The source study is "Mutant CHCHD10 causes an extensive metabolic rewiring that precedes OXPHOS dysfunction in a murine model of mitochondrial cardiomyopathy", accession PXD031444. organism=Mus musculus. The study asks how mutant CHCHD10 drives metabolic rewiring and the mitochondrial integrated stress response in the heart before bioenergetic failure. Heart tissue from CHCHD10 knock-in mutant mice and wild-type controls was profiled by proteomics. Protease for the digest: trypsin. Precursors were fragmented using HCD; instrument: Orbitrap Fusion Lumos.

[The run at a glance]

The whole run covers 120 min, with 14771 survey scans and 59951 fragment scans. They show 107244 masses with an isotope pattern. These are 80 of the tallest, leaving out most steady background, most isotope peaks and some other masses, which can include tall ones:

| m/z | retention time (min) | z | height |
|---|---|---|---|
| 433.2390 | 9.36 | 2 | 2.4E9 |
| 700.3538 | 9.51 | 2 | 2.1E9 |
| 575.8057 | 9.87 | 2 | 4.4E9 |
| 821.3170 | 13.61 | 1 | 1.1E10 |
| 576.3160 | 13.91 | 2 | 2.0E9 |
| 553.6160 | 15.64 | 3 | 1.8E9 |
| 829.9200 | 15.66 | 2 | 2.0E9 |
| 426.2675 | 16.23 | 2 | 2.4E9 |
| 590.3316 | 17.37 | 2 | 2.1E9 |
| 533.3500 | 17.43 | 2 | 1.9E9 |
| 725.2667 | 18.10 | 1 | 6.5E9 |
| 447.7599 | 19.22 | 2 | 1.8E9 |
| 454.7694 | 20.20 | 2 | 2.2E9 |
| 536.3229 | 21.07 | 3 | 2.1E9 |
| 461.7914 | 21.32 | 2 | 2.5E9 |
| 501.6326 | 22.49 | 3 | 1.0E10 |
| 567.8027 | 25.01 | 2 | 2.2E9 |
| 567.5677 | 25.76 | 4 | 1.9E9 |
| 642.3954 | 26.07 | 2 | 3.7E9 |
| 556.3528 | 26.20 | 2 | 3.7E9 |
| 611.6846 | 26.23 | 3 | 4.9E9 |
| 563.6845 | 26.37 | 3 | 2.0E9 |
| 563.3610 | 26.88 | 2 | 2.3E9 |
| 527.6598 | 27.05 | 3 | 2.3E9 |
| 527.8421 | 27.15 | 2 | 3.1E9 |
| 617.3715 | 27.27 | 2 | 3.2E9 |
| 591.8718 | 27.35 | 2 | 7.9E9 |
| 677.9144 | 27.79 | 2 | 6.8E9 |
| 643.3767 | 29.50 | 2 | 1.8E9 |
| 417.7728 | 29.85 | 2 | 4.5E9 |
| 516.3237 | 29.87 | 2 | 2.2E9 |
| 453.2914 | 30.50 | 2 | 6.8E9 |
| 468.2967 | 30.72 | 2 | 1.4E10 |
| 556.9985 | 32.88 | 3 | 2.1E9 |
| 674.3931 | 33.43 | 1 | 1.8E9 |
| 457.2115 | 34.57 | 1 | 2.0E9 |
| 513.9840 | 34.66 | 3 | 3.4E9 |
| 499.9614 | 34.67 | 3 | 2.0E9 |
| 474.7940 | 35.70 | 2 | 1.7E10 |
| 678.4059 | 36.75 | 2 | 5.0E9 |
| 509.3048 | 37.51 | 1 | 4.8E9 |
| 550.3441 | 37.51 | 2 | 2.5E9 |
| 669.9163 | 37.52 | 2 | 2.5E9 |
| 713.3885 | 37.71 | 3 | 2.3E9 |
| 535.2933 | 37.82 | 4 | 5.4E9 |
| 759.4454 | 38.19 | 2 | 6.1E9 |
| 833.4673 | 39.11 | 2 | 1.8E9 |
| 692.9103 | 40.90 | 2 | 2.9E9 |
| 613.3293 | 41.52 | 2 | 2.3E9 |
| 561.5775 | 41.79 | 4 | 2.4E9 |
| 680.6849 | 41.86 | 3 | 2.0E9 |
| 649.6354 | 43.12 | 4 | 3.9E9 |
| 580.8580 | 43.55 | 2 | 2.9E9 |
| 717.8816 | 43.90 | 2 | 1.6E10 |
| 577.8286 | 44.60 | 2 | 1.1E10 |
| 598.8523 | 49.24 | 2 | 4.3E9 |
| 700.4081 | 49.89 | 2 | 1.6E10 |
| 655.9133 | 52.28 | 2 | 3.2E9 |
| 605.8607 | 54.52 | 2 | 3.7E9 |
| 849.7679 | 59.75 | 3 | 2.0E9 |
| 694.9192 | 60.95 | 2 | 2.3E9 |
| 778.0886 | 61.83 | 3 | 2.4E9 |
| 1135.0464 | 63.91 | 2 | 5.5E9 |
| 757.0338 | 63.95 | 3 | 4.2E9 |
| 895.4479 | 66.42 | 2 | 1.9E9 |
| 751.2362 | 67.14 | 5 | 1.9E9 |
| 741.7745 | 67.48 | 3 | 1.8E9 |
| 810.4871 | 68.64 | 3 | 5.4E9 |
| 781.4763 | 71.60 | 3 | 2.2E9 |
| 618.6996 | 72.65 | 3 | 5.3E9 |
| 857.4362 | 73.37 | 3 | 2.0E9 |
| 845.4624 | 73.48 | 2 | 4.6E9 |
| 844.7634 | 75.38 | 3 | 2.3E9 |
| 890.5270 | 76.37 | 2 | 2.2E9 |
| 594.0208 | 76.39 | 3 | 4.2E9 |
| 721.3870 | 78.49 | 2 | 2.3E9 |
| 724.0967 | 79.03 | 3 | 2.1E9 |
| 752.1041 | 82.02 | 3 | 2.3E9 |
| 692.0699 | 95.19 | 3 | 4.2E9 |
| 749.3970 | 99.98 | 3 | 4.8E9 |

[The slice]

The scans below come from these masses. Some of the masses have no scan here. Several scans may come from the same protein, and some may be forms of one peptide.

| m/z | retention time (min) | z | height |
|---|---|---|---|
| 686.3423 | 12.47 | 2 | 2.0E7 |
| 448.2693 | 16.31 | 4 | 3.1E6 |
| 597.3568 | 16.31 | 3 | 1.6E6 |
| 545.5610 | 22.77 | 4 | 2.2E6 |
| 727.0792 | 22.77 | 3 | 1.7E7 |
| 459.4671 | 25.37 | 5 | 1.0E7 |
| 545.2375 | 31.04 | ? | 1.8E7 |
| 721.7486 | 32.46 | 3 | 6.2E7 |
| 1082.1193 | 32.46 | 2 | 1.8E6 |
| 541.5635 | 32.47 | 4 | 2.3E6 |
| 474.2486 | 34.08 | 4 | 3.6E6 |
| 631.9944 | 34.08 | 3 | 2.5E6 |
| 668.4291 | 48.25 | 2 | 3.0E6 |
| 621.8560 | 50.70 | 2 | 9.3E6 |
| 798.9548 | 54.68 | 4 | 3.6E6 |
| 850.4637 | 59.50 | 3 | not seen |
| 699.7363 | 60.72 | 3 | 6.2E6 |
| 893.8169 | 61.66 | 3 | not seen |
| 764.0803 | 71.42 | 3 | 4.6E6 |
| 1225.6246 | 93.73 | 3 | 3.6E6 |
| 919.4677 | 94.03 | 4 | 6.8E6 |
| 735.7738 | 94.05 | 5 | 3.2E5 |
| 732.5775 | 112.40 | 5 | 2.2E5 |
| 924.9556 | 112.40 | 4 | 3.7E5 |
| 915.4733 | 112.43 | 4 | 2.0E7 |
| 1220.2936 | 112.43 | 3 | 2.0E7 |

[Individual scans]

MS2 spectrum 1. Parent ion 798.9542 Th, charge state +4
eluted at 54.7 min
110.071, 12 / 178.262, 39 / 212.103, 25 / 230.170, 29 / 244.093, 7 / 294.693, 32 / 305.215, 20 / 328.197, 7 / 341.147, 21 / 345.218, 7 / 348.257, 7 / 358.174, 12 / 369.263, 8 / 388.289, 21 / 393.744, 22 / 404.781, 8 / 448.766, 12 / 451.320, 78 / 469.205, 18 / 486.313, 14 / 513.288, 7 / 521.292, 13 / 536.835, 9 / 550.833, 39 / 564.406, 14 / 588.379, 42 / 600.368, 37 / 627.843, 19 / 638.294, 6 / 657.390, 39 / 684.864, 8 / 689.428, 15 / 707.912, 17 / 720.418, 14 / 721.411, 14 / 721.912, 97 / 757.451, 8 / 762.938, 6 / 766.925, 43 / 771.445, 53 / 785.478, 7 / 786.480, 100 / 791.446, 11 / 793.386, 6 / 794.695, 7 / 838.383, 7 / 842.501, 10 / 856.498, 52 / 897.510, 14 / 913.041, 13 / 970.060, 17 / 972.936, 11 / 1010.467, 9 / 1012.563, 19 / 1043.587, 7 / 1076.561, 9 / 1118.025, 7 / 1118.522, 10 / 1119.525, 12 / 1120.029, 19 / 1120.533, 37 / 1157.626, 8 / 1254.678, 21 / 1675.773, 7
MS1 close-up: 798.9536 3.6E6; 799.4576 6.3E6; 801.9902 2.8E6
Peptide candidates:
- [TMTpro]-K[TMTpro]AYEVNEVGILNPNEQPTHK[TMTpro] (secure, 99%)
Source protein: Translation factor Guf1, mitochondrial (Guf1, Q8C3X4)
Fragment assignments:
y4	786.480
b7²⁺	721.912
y1	451.320
b8²⁺	771.445
b10²⁺	856.498
y2	588.379
b4²⁺	550.833
b6²⁺	657.390
b5²⁺	600.368
y2²⁺	294.693
int NP	212.103
y4²⁺	393.744
int PNE	341.147
y8	1254.678
cleaved tag	305.215
y8²⁺	627.843
int PNEQ	469.205
b12²⁺	970.060
y3	689.428
b3²⁺	486.313
y5-NH3	897.510
b11²⁺	913.041
immonium H	110.071
y5-H2O²⁺	448.766
b9-NH3²⁺	791.446
b2²⁺	404.781
b1²⁺	369.263
y9²⁺	684.864
y7	1157.626
y6-H2O²⁺	513.288
y6	1043.587
y3²⁺	345.218
parent-NH3⁴⁺	794.695
int NE	244.093
b8-NH3²⁺	762.938

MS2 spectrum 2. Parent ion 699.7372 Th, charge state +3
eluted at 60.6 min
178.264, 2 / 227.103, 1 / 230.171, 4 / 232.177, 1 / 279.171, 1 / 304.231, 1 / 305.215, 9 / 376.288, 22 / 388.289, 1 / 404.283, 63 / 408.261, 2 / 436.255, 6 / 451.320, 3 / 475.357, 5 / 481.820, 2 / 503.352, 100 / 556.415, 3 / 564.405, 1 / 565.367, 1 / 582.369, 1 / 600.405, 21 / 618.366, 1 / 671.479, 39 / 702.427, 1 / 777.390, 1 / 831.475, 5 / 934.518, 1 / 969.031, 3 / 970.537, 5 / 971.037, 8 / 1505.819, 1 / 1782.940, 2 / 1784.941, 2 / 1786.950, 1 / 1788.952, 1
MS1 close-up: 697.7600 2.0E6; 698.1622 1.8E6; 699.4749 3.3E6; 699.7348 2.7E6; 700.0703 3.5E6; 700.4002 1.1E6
Peptide candidates:
- [TMTpro]-MPLSEASDRELLK[TMTpro] (probable, 90%)
Source protein: Ribosome-releasing factor 2, mitochondrial (Gfm2, Q8R2Q4)
Fragment assignments:
cleaved tag	305.215
b1	436.255
y12²⁺	831.475
y1	451.320
y5²⁺	481.820
a1	408.261
y2	564.405
y8²⁺	618.366

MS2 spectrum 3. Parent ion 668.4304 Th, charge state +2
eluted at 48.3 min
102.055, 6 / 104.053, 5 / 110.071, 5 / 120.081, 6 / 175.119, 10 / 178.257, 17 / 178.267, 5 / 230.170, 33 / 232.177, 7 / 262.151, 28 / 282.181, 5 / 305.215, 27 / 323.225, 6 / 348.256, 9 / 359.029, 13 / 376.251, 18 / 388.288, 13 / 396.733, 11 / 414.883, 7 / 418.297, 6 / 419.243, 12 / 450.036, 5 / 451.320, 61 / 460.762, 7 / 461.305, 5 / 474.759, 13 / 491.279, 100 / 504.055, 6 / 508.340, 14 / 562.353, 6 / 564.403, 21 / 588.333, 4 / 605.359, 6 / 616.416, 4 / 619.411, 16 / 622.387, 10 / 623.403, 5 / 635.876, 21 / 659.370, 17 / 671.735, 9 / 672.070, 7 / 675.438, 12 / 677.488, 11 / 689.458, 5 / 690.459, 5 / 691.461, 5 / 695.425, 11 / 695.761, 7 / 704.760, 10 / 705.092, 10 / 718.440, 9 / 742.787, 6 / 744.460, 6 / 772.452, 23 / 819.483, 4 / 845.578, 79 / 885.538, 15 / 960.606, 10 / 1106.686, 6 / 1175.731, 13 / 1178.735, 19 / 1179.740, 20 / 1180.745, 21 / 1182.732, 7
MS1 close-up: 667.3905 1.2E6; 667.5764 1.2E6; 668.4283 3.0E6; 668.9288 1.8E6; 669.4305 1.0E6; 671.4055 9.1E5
Peptide candidates:
- [TMTpro]-ADPALIK[TMTpro] (secure, 99%)
Source protein: Glutamyl-tRNA(Gln) amidotransferase subunit B, mitochondrial (Gatb, Q99JT1)
Fragment assignments:
b2	491.279
y5	845.578
y1	451.320
cleaved tag	305.215
b5	772.452
y2	564.403
b1	376.251
b4	659.370
b6	885.538
y3	677.488
y6	960.606
a1	348.256
a5	744.460
int PAL	282.181
b3	588.333

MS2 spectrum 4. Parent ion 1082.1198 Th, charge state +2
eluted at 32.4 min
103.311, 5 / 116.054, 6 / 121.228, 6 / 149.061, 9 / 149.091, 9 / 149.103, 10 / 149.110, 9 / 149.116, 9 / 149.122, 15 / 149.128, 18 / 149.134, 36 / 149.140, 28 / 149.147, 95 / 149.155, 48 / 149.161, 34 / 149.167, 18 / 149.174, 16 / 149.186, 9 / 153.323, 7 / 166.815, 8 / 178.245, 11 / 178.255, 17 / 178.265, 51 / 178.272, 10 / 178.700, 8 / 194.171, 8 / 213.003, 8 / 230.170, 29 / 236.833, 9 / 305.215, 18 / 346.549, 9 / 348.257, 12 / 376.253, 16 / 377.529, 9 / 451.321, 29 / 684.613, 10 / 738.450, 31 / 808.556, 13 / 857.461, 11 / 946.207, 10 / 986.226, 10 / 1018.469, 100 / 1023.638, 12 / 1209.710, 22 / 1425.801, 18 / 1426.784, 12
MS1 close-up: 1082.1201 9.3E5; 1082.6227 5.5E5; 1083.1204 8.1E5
Peptide candidates:
- [TMTpro]-AK[TMTpro]TNADTDGMVK[TMTpro] (secure, 99%)
Source protein: Dihydrolipoyl dehydrogenase, mitochondrial (Dld, O08749)
Fragment assignments:
y4	738.450
y1	451.321
b6	1209.710
cleaved tag	305.215
b8	1425.801
b1	376.253
b2	808.556
a1	348.257
b4	1023.638

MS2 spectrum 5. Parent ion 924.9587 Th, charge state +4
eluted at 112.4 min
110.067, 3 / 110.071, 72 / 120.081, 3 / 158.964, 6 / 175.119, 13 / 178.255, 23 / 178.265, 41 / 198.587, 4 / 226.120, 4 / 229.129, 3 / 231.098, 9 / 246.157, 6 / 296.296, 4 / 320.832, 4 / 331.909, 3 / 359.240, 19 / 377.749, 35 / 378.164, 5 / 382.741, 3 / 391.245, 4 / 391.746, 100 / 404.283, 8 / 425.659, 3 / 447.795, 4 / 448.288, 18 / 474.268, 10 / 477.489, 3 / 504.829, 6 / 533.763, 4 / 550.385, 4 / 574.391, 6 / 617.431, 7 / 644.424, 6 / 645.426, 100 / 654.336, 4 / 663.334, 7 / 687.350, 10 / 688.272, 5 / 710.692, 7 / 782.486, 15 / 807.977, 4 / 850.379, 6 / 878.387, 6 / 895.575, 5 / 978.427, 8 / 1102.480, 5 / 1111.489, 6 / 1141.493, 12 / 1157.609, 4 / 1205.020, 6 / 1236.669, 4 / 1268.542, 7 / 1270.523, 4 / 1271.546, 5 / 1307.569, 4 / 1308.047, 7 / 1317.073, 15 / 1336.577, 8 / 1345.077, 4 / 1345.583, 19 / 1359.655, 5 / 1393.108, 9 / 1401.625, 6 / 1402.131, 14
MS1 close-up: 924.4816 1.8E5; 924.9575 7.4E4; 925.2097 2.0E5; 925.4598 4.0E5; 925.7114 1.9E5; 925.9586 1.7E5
Peptide candidates:
- [TMTpro]-VLGAHILGPGAGEMVNEAALALEYGASC[Carbamidomethyl]EDIAR and a potassium ion in place of a proton (+37.956 Da), position not fixed by the fragments (uncertain, 40%)
Source protein: Dihydrolipoyl dehydrogenase, mitochondrial (Dld, O08749), if the peptide is right
Fragment assignments:
b5²⁺	391.746
b4	645.426
immonium H	110.071
y3	359.240
b6²⁺	448.288
b5	782.486
y27²⁺ isotope	1402.131
y1	175.119
y10	1141.493
y4	474.268
y27-NH3²⁺	1393.108
y9	978.427
b1	404.283
y26-NH3²⁺	1336.577
a4	617.431
y27²⁺	1401.625
y7	850.379
y2	246.157
b3	574.391
b7²⁺	504.829
b6	895.575
b21²⁺	1157.609
y26²⁺	1345.077
y25-H2O²⁺	1307.569
int PGA	226.120
y2-NH3	229.129
b5-H2O²⁺	382.741

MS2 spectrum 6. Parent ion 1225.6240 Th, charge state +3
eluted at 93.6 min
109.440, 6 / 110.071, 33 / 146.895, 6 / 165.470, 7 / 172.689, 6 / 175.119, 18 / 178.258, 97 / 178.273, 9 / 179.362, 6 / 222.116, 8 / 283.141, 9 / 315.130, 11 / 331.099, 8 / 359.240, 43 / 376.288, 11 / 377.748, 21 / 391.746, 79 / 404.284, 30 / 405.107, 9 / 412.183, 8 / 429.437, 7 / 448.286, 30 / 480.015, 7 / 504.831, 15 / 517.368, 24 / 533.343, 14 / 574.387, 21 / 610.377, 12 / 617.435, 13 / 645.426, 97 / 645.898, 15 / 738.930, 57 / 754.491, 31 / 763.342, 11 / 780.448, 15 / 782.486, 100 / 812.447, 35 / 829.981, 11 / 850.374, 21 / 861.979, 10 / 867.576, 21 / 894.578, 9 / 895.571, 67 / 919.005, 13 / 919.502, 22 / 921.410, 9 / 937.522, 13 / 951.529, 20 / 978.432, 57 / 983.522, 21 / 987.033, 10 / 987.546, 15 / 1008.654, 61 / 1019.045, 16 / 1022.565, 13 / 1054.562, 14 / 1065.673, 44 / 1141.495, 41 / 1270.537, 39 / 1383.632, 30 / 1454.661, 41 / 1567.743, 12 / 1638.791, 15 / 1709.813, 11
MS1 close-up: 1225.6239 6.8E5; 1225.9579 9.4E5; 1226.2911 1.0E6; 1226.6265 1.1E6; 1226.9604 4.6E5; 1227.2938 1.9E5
Peptide candidates:
- [TMTpro]-VLGAHILGPGAGEM[Oxidation]VNEAALALEYGASC[Carbamidomethyl]EDIAR (secure, 99%)
Source protein: Dihydrolipoyl dehydrogenase, mitochondrial (Dld, O08749)
Fragment assignments:
b5	782.486
b4	645.426
b5²⁺	391.746
b6	895.571
b7	1008.654
b13²⁺	738.930
y9	978.432
b8	1065.673
y3	359.240
y13	1454.661
y10	1141.495
y11	1270.537
b14²⁺	812.447
immonium H	110.071
a5	754.491
b6²⁺	448.286
y12	1383.632
b1	404.284
b2	517.368
b16²⁺ isotope	919.502
a6	867.576
y7	850.374
b17²⁺	983.522
b3	574.387
y1	175.119
b18²⁺	1019.045
b7²⁺	504.831
y15	1638.791
b11²⁺	645.898
b19²⁺	1054.562
b8²⁺	533.343
b16²⁺	919.005
a4	617.435
y14	1567.743
b10²⁺	610.377
y16	1709.813
y6	763.342
a1	376.288
int NEA	315.130
b15²⁺	861.979
y8	921.410
int C[Carbamidomethyl]ED	405.107
int GPGA	283.141
int PGAGE	412.183

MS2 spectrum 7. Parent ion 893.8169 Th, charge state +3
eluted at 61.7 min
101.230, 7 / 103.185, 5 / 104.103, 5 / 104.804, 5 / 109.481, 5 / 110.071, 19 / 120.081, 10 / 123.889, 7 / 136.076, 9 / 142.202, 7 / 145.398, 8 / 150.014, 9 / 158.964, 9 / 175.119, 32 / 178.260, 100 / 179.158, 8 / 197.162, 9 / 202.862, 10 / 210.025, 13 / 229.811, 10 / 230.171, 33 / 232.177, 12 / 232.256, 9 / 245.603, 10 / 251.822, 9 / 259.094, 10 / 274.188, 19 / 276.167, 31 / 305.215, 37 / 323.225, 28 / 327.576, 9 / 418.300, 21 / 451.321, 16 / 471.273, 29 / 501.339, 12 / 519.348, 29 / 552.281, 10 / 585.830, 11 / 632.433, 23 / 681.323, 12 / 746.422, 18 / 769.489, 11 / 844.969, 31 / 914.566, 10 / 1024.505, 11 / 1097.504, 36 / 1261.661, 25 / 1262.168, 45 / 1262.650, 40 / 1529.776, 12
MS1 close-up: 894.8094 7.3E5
Peptide candidates:
- [TMTpro]-LTIHGDLYYEGK[TMTpro]EFETR (secure, 99%)
Source protein: Splicing factor 3B subunit 2 (Sf3b2, Q3UJB0)
Fragment assignments:
cleaved tag	305.215
y1	175.119
y2	276.167
b2	519.348
b6²⁺	471.273
b3	632.433
b1	418.300
immonium H	110.071
y5	681.323
b2-H2O	501.339
y14²⁺	1024.505
b4	769.489
y7²⁺	585.830
immonium F	120.081
y4	552.281
immonium Y	136.076

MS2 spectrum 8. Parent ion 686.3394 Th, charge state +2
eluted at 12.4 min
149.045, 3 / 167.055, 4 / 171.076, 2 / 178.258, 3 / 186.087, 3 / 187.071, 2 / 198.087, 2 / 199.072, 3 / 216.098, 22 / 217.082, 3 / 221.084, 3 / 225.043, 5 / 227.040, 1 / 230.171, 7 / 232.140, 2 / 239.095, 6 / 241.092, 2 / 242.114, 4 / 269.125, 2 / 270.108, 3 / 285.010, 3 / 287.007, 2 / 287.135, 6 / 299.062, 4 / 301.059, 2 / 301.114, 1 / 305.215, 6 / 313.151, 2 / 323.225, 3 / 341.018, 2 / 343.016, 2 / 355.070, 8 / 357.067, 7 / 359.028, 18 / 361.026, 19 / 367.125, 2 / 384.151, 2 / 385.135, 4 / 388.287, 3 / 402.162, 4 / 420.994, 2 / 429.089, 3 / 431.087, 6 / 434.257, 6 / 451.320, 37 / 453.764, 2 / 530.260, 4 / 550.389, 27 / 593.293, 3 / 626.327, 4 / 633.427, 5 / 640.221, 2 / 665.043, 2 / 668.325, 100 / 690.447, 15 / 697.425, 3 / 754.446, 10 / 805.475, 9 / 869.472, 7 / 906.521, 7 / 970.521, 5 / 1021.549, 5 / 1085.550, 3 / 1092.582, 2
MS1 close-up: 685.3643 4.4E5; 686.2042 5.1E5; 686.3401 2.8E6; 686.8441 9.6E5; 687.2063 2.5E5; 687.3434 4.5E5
Peptide candidates:
- TNADTDGM[Oxidation]VK[TMTpro] (secure, 99%)
Source protein: Dihydrolipoyl dehydrogenase, mitochondrial (Dld, O08749)
Fragment assignments:
y1	451.320
y2	550.389
b2	216.098
y4-CH4SO	690.447
y4	754.446
y5-CH4SO	805.475
y5	869.472
y6-CH4SO	906.521
b3	287.135
cleaved tag	305.215
y3-CH4SO	633.427
y7-CH4SO	1021.549
y6	970.521
b4-NH3	385.135
b4	402.162
b2-NH3	199.072
y3	697.425
b3-NH3	270.108
y7	1085.550
b2-H2O	198.087
b3-H2O	269.125
b4-H2O	384.151
y8-CH4SO	1092.582
int NAD	301.114

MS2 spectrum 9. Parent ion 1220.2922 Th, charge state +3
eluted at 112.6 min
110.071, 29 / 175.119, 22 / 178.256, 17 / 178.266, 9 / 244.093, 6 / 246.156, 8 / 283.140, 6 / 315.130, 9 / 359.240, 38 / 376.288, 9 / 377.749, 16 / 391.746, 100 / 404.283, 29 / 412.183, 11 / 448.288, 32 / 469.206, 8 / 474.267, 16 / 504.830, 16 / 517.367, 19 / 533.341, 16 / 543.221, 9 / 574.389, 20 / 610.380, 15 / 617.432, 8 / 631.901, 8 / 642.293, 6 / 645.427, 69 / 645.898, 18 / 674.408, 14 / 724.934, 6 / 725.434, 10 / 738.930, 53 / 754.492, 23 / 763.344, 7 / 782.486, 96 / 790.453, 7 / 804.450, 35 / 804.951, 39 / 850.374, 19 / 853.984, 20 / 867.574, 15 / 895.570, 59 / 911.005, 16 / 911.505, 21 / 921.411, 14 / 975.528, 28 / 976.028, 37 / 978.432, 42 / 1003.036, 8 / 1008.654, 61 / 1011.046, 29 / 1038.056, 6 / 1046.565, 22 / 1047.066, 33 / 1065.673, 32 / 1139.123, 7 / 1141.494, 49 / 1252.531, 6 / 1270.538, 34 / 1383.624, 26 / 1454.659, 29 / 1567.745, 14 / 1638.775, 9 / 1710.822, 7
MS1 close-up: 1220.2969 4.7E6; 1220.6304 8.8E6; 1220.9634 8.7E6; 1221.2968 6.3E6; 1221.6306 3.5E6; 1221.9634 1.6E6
Against scan 6, this peptide measures about 16.00 Da lighter. Recurring here: scan 6's y8, y9, y10, y11, y12, y13, y14 and y15. Moved by the same mass, divided by the ion's charge: scan 6's b14²⁺ to 804.450, b15²⁺ to 853.984, b16²⁺ to 911.005, b17²⁺ to 975.528, b18²⁺ to 1011.046.
Peptide candidates:
- [TMTpro]-VLGAHILGPGAGEMVNEAALALEYGASC[Carbamidomethyl]EDIAR (secure, 99%)
Source protein: Dihydrolipoyl dehydrogenase, mitochondrial (Dld, O08749)
Fragment assignments:
b5²⁺	391.746
b5	782.486
b4	645.427
b7	1008.654
b6	895.570
b13²⁺	738.930
y10	1141.494
y9	978.432
b14²⁺ isotope	804.951
y3	359.240
b17²⁺ isotope	976.028
b14²⁺	804.450
y11	1270.538
b19²⁺ isotope	1047.066
b8	1065.673
b6²⁺	448.288
b1	404.283
b18²⁺	1011.046
immonium H	110.071
y13	1454.659
b17²⁺	975.528
y12	1383.624
a5	754.492
y1	175.119
b19²⁺	1046.565
b16²⁺ isotope	911.505
b15²⁺	853.984
b3	574.389
b2	517.367
y7	850.374
b11²⁺	645.898
b16²⁺	911.005
b7²⁺	504.830
b8²⁺	533.341
y4	474.267
b10²⁺	610.380
a6	867.574
y8	921.411
b12²⁺	674.408
y14	1567.745
int PGAGE	412.183
int NEA	315.130
a1	376.288
int PGAGEM	543.221
y15	1638.775
a4	617.432
y2	246.156
y6	763.344
y11-H2O	1252.531
int NE	244.093
b19-NH3²⁺	1038.056
int GPGA	283.140

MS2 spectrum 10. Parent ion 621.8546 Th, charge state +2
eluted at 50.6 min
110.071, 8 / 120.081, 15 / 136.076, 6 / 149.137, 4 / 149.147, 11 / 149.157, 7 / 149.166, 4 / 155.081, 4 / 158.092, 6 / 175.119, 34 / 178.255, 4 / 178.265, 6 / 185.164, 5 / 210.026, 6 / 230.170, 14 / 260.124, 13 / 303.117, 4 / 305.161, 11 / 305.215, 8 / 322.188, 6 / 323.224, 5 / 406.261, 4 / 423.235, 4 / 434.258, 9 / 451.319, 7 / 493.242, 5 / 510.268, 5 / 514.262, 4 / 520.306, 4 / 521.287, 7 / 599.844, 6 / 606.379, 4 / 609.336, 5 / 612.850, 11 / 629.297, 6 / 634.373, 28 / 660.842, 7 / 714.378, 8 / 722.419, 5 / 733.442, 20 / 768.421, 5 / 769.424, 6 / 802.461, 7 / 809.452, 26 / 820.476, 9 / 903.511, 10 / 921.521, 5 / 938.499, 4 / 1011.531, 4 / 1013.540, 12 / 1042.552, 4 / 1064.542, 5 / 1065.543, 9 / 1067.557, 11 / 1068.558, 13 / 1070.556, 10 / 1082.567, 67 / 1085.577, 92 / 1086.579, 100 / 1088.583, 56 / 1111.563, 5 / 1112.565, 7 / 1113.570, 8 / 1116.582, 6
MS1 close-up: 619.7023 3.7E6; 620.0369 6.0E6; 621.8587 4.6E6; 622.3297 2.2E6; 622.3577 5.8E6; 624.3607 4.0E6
Peptide candidates:
- [TMTpro]-ESLVSTFR (secure, 99%)
Source protein: F-box only protein 40 (Fbxo40, P62932)
Fragment assignments:
y1	175.119
b3	634.373
y7	809.452
b4	733.442
immonium F	120.081
parent-H2O²⁺	612.850
y2-NH3	305.161
b6-H2O	903.511
b1	434.258
b5	820.476
cleaved tag	305.215
b2	521.287
b5-H2O	802.461
y1-NH3	158.092
y2	322.188
y4	510.268
y5	609.336
y6	722.419
b6	921.521
y4-NH3	493.242
a3	606.379
y3	423.235
a1	406.261

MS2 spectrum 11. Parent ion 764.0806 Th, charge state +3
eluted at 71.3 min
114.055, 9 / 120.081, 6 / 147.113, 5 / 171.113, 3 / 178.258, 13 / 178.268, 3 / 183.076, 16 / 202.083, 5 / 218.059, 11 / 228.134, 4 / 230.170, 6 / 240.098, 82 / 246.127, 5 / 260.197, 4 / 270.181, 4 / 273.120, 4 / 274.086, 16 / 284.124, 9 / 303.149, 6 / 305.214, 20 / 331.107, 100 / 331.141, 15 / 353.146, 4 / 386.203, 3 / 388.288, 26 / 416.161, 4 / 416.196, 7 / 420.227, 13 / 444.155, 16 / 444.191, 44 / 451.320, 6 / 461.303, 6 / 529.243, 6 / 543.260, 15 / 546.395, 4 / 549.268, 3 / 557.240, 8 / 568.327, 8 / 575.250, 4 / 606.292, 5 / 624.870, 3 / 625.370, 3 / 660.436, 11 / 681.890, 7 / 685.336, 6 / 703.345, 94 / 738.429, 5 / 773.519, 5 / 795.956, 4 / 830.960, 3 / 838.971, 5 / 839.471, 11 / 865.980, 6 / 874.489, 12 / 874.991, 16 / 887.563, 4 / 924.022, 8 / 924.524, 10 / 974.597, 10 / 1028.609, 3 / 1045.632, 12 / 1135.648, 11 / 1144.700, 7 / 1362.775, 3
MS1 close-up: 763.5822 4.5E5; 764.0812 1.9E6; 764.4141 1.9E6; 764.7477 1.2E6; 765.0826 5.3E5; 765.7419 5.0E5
Peptide candidates: no reliable match

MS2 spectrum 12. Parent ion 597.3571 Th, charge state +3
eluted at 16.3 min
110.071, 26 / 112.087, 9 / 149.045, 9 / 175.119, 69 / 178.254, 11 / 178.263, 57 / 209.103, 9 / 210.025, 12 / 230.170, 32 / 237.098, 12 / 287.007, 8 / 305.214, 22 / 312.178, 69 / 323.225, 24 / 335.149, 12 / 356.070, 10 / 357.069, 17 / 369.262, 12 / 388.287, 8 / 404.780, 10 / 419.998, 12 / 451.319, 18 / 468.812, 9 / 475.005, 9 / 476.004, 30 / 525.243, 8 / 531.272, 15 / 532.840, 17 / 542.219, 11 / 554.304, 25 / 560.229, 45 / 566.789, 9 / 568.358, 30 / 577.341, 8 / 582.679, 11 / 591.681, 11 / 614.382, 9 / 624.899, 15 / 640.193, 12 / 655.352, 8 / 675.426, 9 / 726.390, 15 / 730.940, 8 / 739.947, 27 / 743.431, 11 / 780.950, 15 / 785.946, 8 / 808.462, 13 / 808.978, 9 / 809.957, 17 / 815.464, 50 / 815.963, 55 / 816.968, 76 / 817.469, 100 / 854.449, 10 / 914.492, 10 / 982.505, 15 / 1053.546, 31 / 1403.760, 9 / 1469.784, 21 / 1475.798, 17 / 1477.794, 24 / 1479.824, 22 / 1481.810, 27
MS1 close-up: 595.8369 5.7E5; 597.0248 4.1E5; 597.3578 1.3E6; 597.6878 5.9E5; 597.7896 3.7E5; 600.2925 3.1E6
Peptide candidates:
- [TMTpro]-K[TMTpro]AQQAITEHR (secure, 99%)
Source protein: Small ribosomal subunit protein mS26 (Mrps26, Q80ZS3)
Fragment assignments:
y2	312.178
y1	175.119
y9	1053.546
b5²⁺	568.358
b8²⁺	739.947
immonium H	110.071
cleaved tag	305.214
b4²⁺	532.840
b6²⁺	624.899
y6	726.390
y8	982.505
b1²⁺	369.262
parent-NH3³⁺	591.681
b2²⁺	404.780
y7	854.449
immonium R-NH3	112.087
b3²⁺	468.812
b7²⁺	675.426
y5	655.352
y4-NH3	525.243
b8-H2O²⁺	730.940

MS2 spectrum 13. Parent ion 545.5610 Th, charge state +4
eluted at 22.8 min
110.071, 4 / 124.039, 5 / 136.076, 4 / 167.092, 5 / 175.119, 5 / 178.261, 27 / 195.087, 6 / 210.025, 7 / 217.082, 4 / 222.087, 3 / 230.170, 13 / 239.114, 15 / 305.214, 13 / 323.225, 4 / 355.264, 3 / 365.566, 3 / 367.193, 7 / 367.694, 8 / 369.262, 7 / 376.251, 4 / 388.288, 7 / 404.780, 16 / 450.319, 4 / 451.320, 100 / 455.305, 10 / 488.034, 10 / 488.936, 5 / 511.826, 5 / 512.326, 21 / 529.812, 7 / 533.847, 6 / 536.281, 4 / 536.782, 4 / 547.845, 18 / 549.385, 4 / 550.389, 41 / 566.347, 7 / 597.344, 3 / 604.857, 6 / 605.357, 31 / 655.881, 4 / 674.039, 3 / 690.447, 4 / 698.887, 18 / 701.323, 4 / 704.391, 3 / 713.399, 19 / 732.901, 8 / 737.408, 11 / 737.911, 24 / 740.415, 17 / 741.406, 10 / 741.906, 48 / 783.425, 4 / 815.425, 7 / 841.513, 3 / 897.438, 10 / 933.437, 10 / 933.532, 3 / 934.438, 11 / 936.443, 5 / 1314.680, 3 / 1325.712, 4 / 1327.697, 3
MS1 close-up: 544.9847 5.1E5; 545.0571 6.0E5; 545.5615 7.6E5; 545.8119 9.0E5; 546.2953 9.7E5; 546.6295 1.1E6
Peptide candidates:
- [TMTpro]-AK[TMTpro]TNADTDGM[Oxidation]VK[TMTpro] (secure, 99%)
Source protein: Dihydrolipoyl dehydrogenase, mitochondrial (Dld, O08749)
Fragment assignments:
y1	451.320
b9²⁺	741.906
y2	550.389
b6²⁺	605.357
b4²⁺	512.326
b8²⁺	713.399
b5²⁺	547.845
b2²⁺	404.780
cleaved tag	305.214
b3²⁺	455.305
b9-H2O²⁺	732.901
b10²⁺	815.425
int DT	217.082
b1	376.251
b7²⁺	655.881
y4-CH4SO	690.447
b8-H2O²⁺	704.391

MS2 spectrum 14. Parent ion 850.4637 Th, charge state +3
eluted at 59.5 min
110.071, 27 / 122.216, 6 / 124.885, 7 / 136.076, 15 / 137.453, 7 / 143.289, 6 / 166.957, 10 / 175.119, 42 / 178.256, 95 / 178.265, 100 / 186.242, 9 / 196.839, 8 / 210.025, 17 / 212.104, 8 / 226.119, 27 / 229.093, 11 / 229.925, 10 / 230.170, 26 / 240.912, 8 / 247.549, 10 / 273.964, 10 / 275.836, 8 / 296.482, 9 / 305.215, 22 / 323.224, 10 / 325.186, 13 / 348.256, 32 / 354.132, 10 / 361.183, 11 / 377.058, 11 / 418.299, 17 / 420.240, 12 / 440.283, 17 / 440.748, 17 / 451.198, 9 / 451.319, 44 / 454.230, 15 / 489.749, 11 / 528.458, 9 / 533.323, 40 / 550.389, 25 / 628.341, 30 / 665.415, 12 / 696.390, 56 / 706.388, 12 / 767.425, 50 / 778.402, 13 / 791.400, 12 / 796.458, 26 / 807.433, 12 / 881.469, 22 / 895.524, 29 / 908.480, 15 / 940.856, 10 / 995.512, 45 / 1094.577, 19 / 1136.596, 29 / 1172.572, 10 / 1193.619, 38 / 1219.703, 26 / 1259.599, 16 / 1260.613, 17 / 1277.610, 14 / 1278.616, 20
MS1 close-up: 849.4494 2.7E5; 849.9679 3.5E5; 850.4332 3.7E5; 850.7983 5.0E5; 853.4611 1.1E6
Peptide candidates:
- [TMTpro]-LC[Carbamidomethyl]QTTIDGHPQVVMDVK[TMTpro] (secure, 99%)
Source protein: Glutamyl-tRNA(Gln) amidotransferase subunit B, mitochondrial (Gatb, Q99JT1)
Fragment assignments:
y1	451.319
b8	1193.619
y5	895.524
b7	1136.596
immonium H	110.071
y4	796.458
y8	1219.703
y2	550.389
cleaved tag	305.215
b1	418.299
b5	908.480
b11²⁺	778.402
int PQV	325.186
b3	706.388
y3	665.415
b4	807.433
Probably mixed in: [TMTpro]-DLYANNVLSGGTTM[Oxidation]YPGIADR (3+, m/z 850.09): y1 175.119, y3 361.183, b2 533.323, y6 628.341, b3 696.390, b4 767.425, y7 791.400, b5 881.469, b6 995.512, b7 1094.577

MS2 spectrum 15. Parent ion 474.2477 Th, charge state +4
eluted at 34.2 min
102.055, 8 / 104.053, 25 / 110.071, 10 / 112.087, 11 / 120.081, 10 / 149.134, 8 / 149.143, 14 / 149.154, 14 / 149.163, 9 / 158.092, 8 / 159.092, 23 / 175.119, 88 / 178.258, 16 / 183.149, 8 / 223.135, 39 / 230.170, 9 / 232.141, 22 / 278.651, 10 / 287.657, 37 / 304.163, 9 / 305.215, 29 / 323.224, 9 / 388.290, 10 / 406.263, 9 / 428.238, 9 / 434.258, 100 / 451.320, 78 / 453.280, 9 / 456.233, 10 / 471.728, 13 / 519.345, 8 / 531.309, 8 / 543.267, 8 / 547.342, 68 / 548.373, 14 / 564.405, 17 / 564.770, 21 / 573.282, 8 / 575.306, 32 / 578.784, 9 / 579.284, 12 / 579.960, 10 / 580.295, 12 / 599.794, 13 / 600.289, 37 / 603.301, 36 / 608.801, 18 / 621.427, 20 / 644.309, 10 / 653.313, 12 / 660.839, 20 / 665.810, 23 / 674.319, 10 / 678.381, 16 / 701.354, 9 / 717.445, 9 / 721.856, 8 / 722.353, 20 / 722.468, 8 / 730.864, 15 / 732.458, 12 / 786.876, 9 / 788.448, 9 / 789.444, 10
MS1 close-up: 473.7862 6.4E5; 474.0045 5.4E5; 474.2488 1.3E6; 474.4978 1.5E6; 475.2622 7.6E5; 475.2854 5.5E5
Peptide candidates:
- [TMTpro]-ELMAWNRDENRR (secure, 99%)
Source protein: Small ribosomal subunit protein mS26 (Mrps26, Q80ZS3)
Fragment assignments:
b1	434.258
y1	175.119
b2	547.342
y3²⁺	223.135
y4²⁺	287.657
y9-NH3²⁺	600.289
cleaved tag	305.215
immonium M	104.053
y10-NH3²⁺	665.810
immonium W	159.092
y8-NH3²⁺	564.770
y11-NH3²⁺	722.353
b8²⁺	660.839
y9²⁺	608.801
b3	678.381
y11²⁺	730.864
y9-H2O²⁺	599.794
y7-NH3²⁺	471.728
immonium R-NH3	112.087
y10²⁺	674.319
y4-H2O²⁺	278.651
y3-NH3	428.238
a1	406.263
a2	519.345
y11-H2O²⁺	721.856
y8²⁺	573.282
y1-NH3	158.092
immonium E	102.055

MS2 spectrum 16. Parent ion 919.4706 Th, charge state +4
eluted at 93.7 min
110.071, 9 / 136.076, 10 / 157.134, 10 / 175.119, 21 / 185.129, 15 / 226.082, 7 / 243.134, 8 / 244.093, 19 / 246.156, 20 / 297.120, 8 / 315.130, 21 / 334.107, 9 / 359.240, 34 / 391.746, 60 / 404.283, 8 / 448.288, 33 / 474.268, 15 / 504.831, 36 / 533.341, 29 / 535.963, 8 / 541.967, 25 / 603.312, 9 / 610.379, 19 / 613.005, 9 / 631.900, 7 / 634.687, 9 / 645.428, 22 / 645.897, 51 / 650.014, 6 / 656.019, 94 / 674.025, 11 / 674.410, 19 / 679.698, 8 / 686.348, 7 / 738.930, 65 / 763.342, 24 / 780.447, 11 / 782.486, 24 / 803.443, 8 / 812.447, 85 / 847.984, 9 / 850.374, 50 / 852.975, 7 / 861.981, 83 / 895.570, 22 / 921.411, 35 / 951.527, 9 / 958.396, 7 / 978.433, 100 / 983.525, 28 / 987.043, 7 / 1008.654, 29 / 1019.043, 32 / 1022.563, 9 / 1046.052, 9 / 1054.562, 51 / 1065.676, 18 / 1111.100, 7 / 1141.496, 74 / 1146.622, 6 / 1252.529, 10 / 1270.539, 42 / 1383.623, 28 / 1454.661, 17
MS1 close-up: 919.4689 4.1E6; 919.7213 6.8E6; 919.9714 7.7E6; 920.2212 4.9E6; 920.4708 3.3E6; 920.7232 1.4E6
The same neutral mass as scan 6, at another charge and at about the same time. Shared peaks include scan 6's y6, y7, y8, y9, y10, y11, y12 and y13.
Peptide candidates:
- [TMTpro]-VLGAHILGPGAGEM[Oxidation]VNEAALALEYGASC[Carbamidomethyl]EDIAR (secure, 99%)
Source protein: Dihydrolipoyl dehydrogenase, mitochondrial (Dld, O08749)
Fragment assignments:
y9	978.433
b14²⁺	812.447
b15²⁺	861.981
y10	1141.496
b13²⁺	738.930
b5²⁺	391.746
b11²⁺	645.897
b19²⁺	1054.562
y7	850.374
y11	1270.539
b7²⁺	504.831
y8	921.411
y3	359.240
b6²⁺	448.288
b18²⁺	1019.043
b7	1008.654
b8²⁺	533.341
y12	1383.623
b17²⁺	983.525
b5	782.486
y6	763.342
b4	645.428
b6	895.570
y1	175.119
int NEA	315.130
y2	246.156
b12²⁺	674.410
b10²⁺	610.379
int NE	244.093
b8	1065.676
y13	1454.661
y4	474.268
int AL	185.129
immonium Y	136.076
int AL-CO	157.134
y11-H2O	1252.529
immonium H	110.071
int GEM[Oxidation]	334.107
y5	603.312
b19-NH3²⁺	1046.052
int NEA-H2O	297.120
int LE	243.134
b1	404.283
b14-H2O²⁺	803.443
b20²⁺	1111.100
b15-H2O²⁺	852.975
int NE-H2O	226.082
b21²⁺	1146.622

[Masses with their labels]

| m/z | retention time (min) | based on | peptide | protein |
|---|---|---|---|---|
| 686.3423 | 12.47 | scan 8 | TNADTDGM[Oxidation]VK[TMTpro] | Dld |
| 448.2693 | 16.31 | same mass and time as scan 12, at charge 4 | [TMTpro]-K[TMTpro]AQQAITEHR | Mrps26 |
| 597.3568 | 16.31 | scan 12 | [TMTpro]-K[TMTpro]AQQAITEHR | Mrps26 |
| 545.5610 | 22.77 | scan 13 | [TMTpro]-AK[TMTpro]TNADTDGM[Oxidation]VK[TMTpro] | Dld |
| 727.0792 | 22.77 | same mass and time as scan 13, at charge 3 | [TMTpro]-AK[TMTpro]TNADTDGM[Oxidation]VK[TMTpro] | Dld |
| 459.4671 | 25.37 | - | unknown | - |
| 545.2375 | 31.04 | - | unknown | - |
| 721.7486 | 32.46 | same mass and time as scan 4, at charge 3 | [TMTpro]-AK[TMTpro]TNADTDGMVK[TMTpro] | Dld |
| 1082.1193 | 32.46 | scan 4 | [TMTpro]-AK[TMTpro]TNADTDGMVK[TMTpro] | Dld |
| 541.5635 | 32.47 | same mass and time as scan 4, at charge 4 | [TMTpro]-AK[TMTpro]TNADTDGMVK[TMTpro] | Dld |
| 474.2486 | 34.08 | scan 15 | [TMTpro]-ELMAWNRDENRR | Mrps26 |
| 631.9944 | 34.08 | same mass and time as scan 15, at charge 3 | [TMTpro]-ELMAWNRDENRR | Mrps26 |
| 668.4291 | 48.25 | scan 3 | [TMTpro]-ADPALIK[TMTpro] | Gatb |
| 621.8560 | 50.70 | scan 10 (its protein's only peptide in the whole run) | [TMTpro]-ESLVSTFR | Fbxo40 (rests on one peptide) |
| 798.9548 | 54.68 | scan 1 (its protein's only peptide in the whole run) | [TMTpro]-K[TMTpro]AYEVNEVGILNPNEQPTHK[TMTpro] | Guf1 (rests on one peptide) |
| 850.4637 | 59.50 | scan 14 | [TMTpro]-LC[Carbamidomethyl]QTTIDGHPQVVMDVK[TMTpro] | Gatb |
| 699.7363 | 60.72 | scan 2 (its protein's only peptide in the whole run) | [TMTpro]-MPLSEASDRELLK[TMTpro] | Gfm2 (rests on one peptide) |
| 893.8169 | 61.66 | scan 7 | [TMTpro]-LTIHGDLYYEGK[TMTpro]EFETR | Sf3b2 |
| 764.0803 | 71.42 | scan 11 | unknown | - |
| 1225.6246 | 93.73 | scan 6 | [TMTpro]-VLGAHILGPGAGEM[Oxidation]VNEAALALEYGASC[Carbamidomethyl]EDIAR | Dld |
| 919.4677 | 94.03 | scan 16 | [TMTpro]-VLGAHILGPGAGEM[Oxidation]VNEAALALEYGASC[Carbamidomethyl]EDIAR | Dld |
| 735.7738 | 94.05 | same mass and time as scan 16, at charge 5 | [TMTpro]-VLGAHILGPGAGEM[Oxidation]VNEAALALEYGASC[Carbamidomethyl]EDIAR | Dld |
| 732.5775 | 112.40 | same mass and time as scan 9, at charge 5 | [TMTpro]-VLGAHILGPGAGEMVNEAALALEYGASC[Carbamidomethyl]EDIAR | Dld |
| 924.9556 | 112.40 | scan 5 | [TMTpro]-VLGAHILGPGAGEMVNEAALALEYGASC[Carbamidomethyl]EDIAR, carrying a potassium ion in place of a proton (+37.956 Da) at an undetermined site (only a guess) | Dld, if the peptide is right |
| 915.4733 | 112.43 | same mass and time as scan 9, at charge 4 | [TMTpro]-VLGAHILGPGAGEMVNEAALALEYGASC[Carbamidomethyl]EDIAR | Dld |
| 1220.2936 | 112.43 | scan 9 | [TMTpro]-VLGAHILGPGAGEMVNEAALALEYGASC[Carbamidomethyl]EDIAR | Dld |

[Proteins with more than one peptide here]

- Scans 3 and 14: 2 peptides of Glutamyl-tRNA(Gln) amidotransferase subunit B, mitochondrial (Gatb, Q99JT1). These scans cover residues 504-520 and 542-548 of its 557 residues.
- Scans 4, 6, 8, 9, 13 and 16: 3 peptides of Dihydrolipoyl dehydrogenase, mitochondrial (Dld, O08749). These scans cover residues 429-440 and 450-482 of its 509 residues. Scan 5 may belong here too.
- Scans 12 and 15: 2 peptides of Small ribosomal subunit protein mS26 (Mrps26, Q80ZS3). These scans cover residues 94-115 of its 200 residues.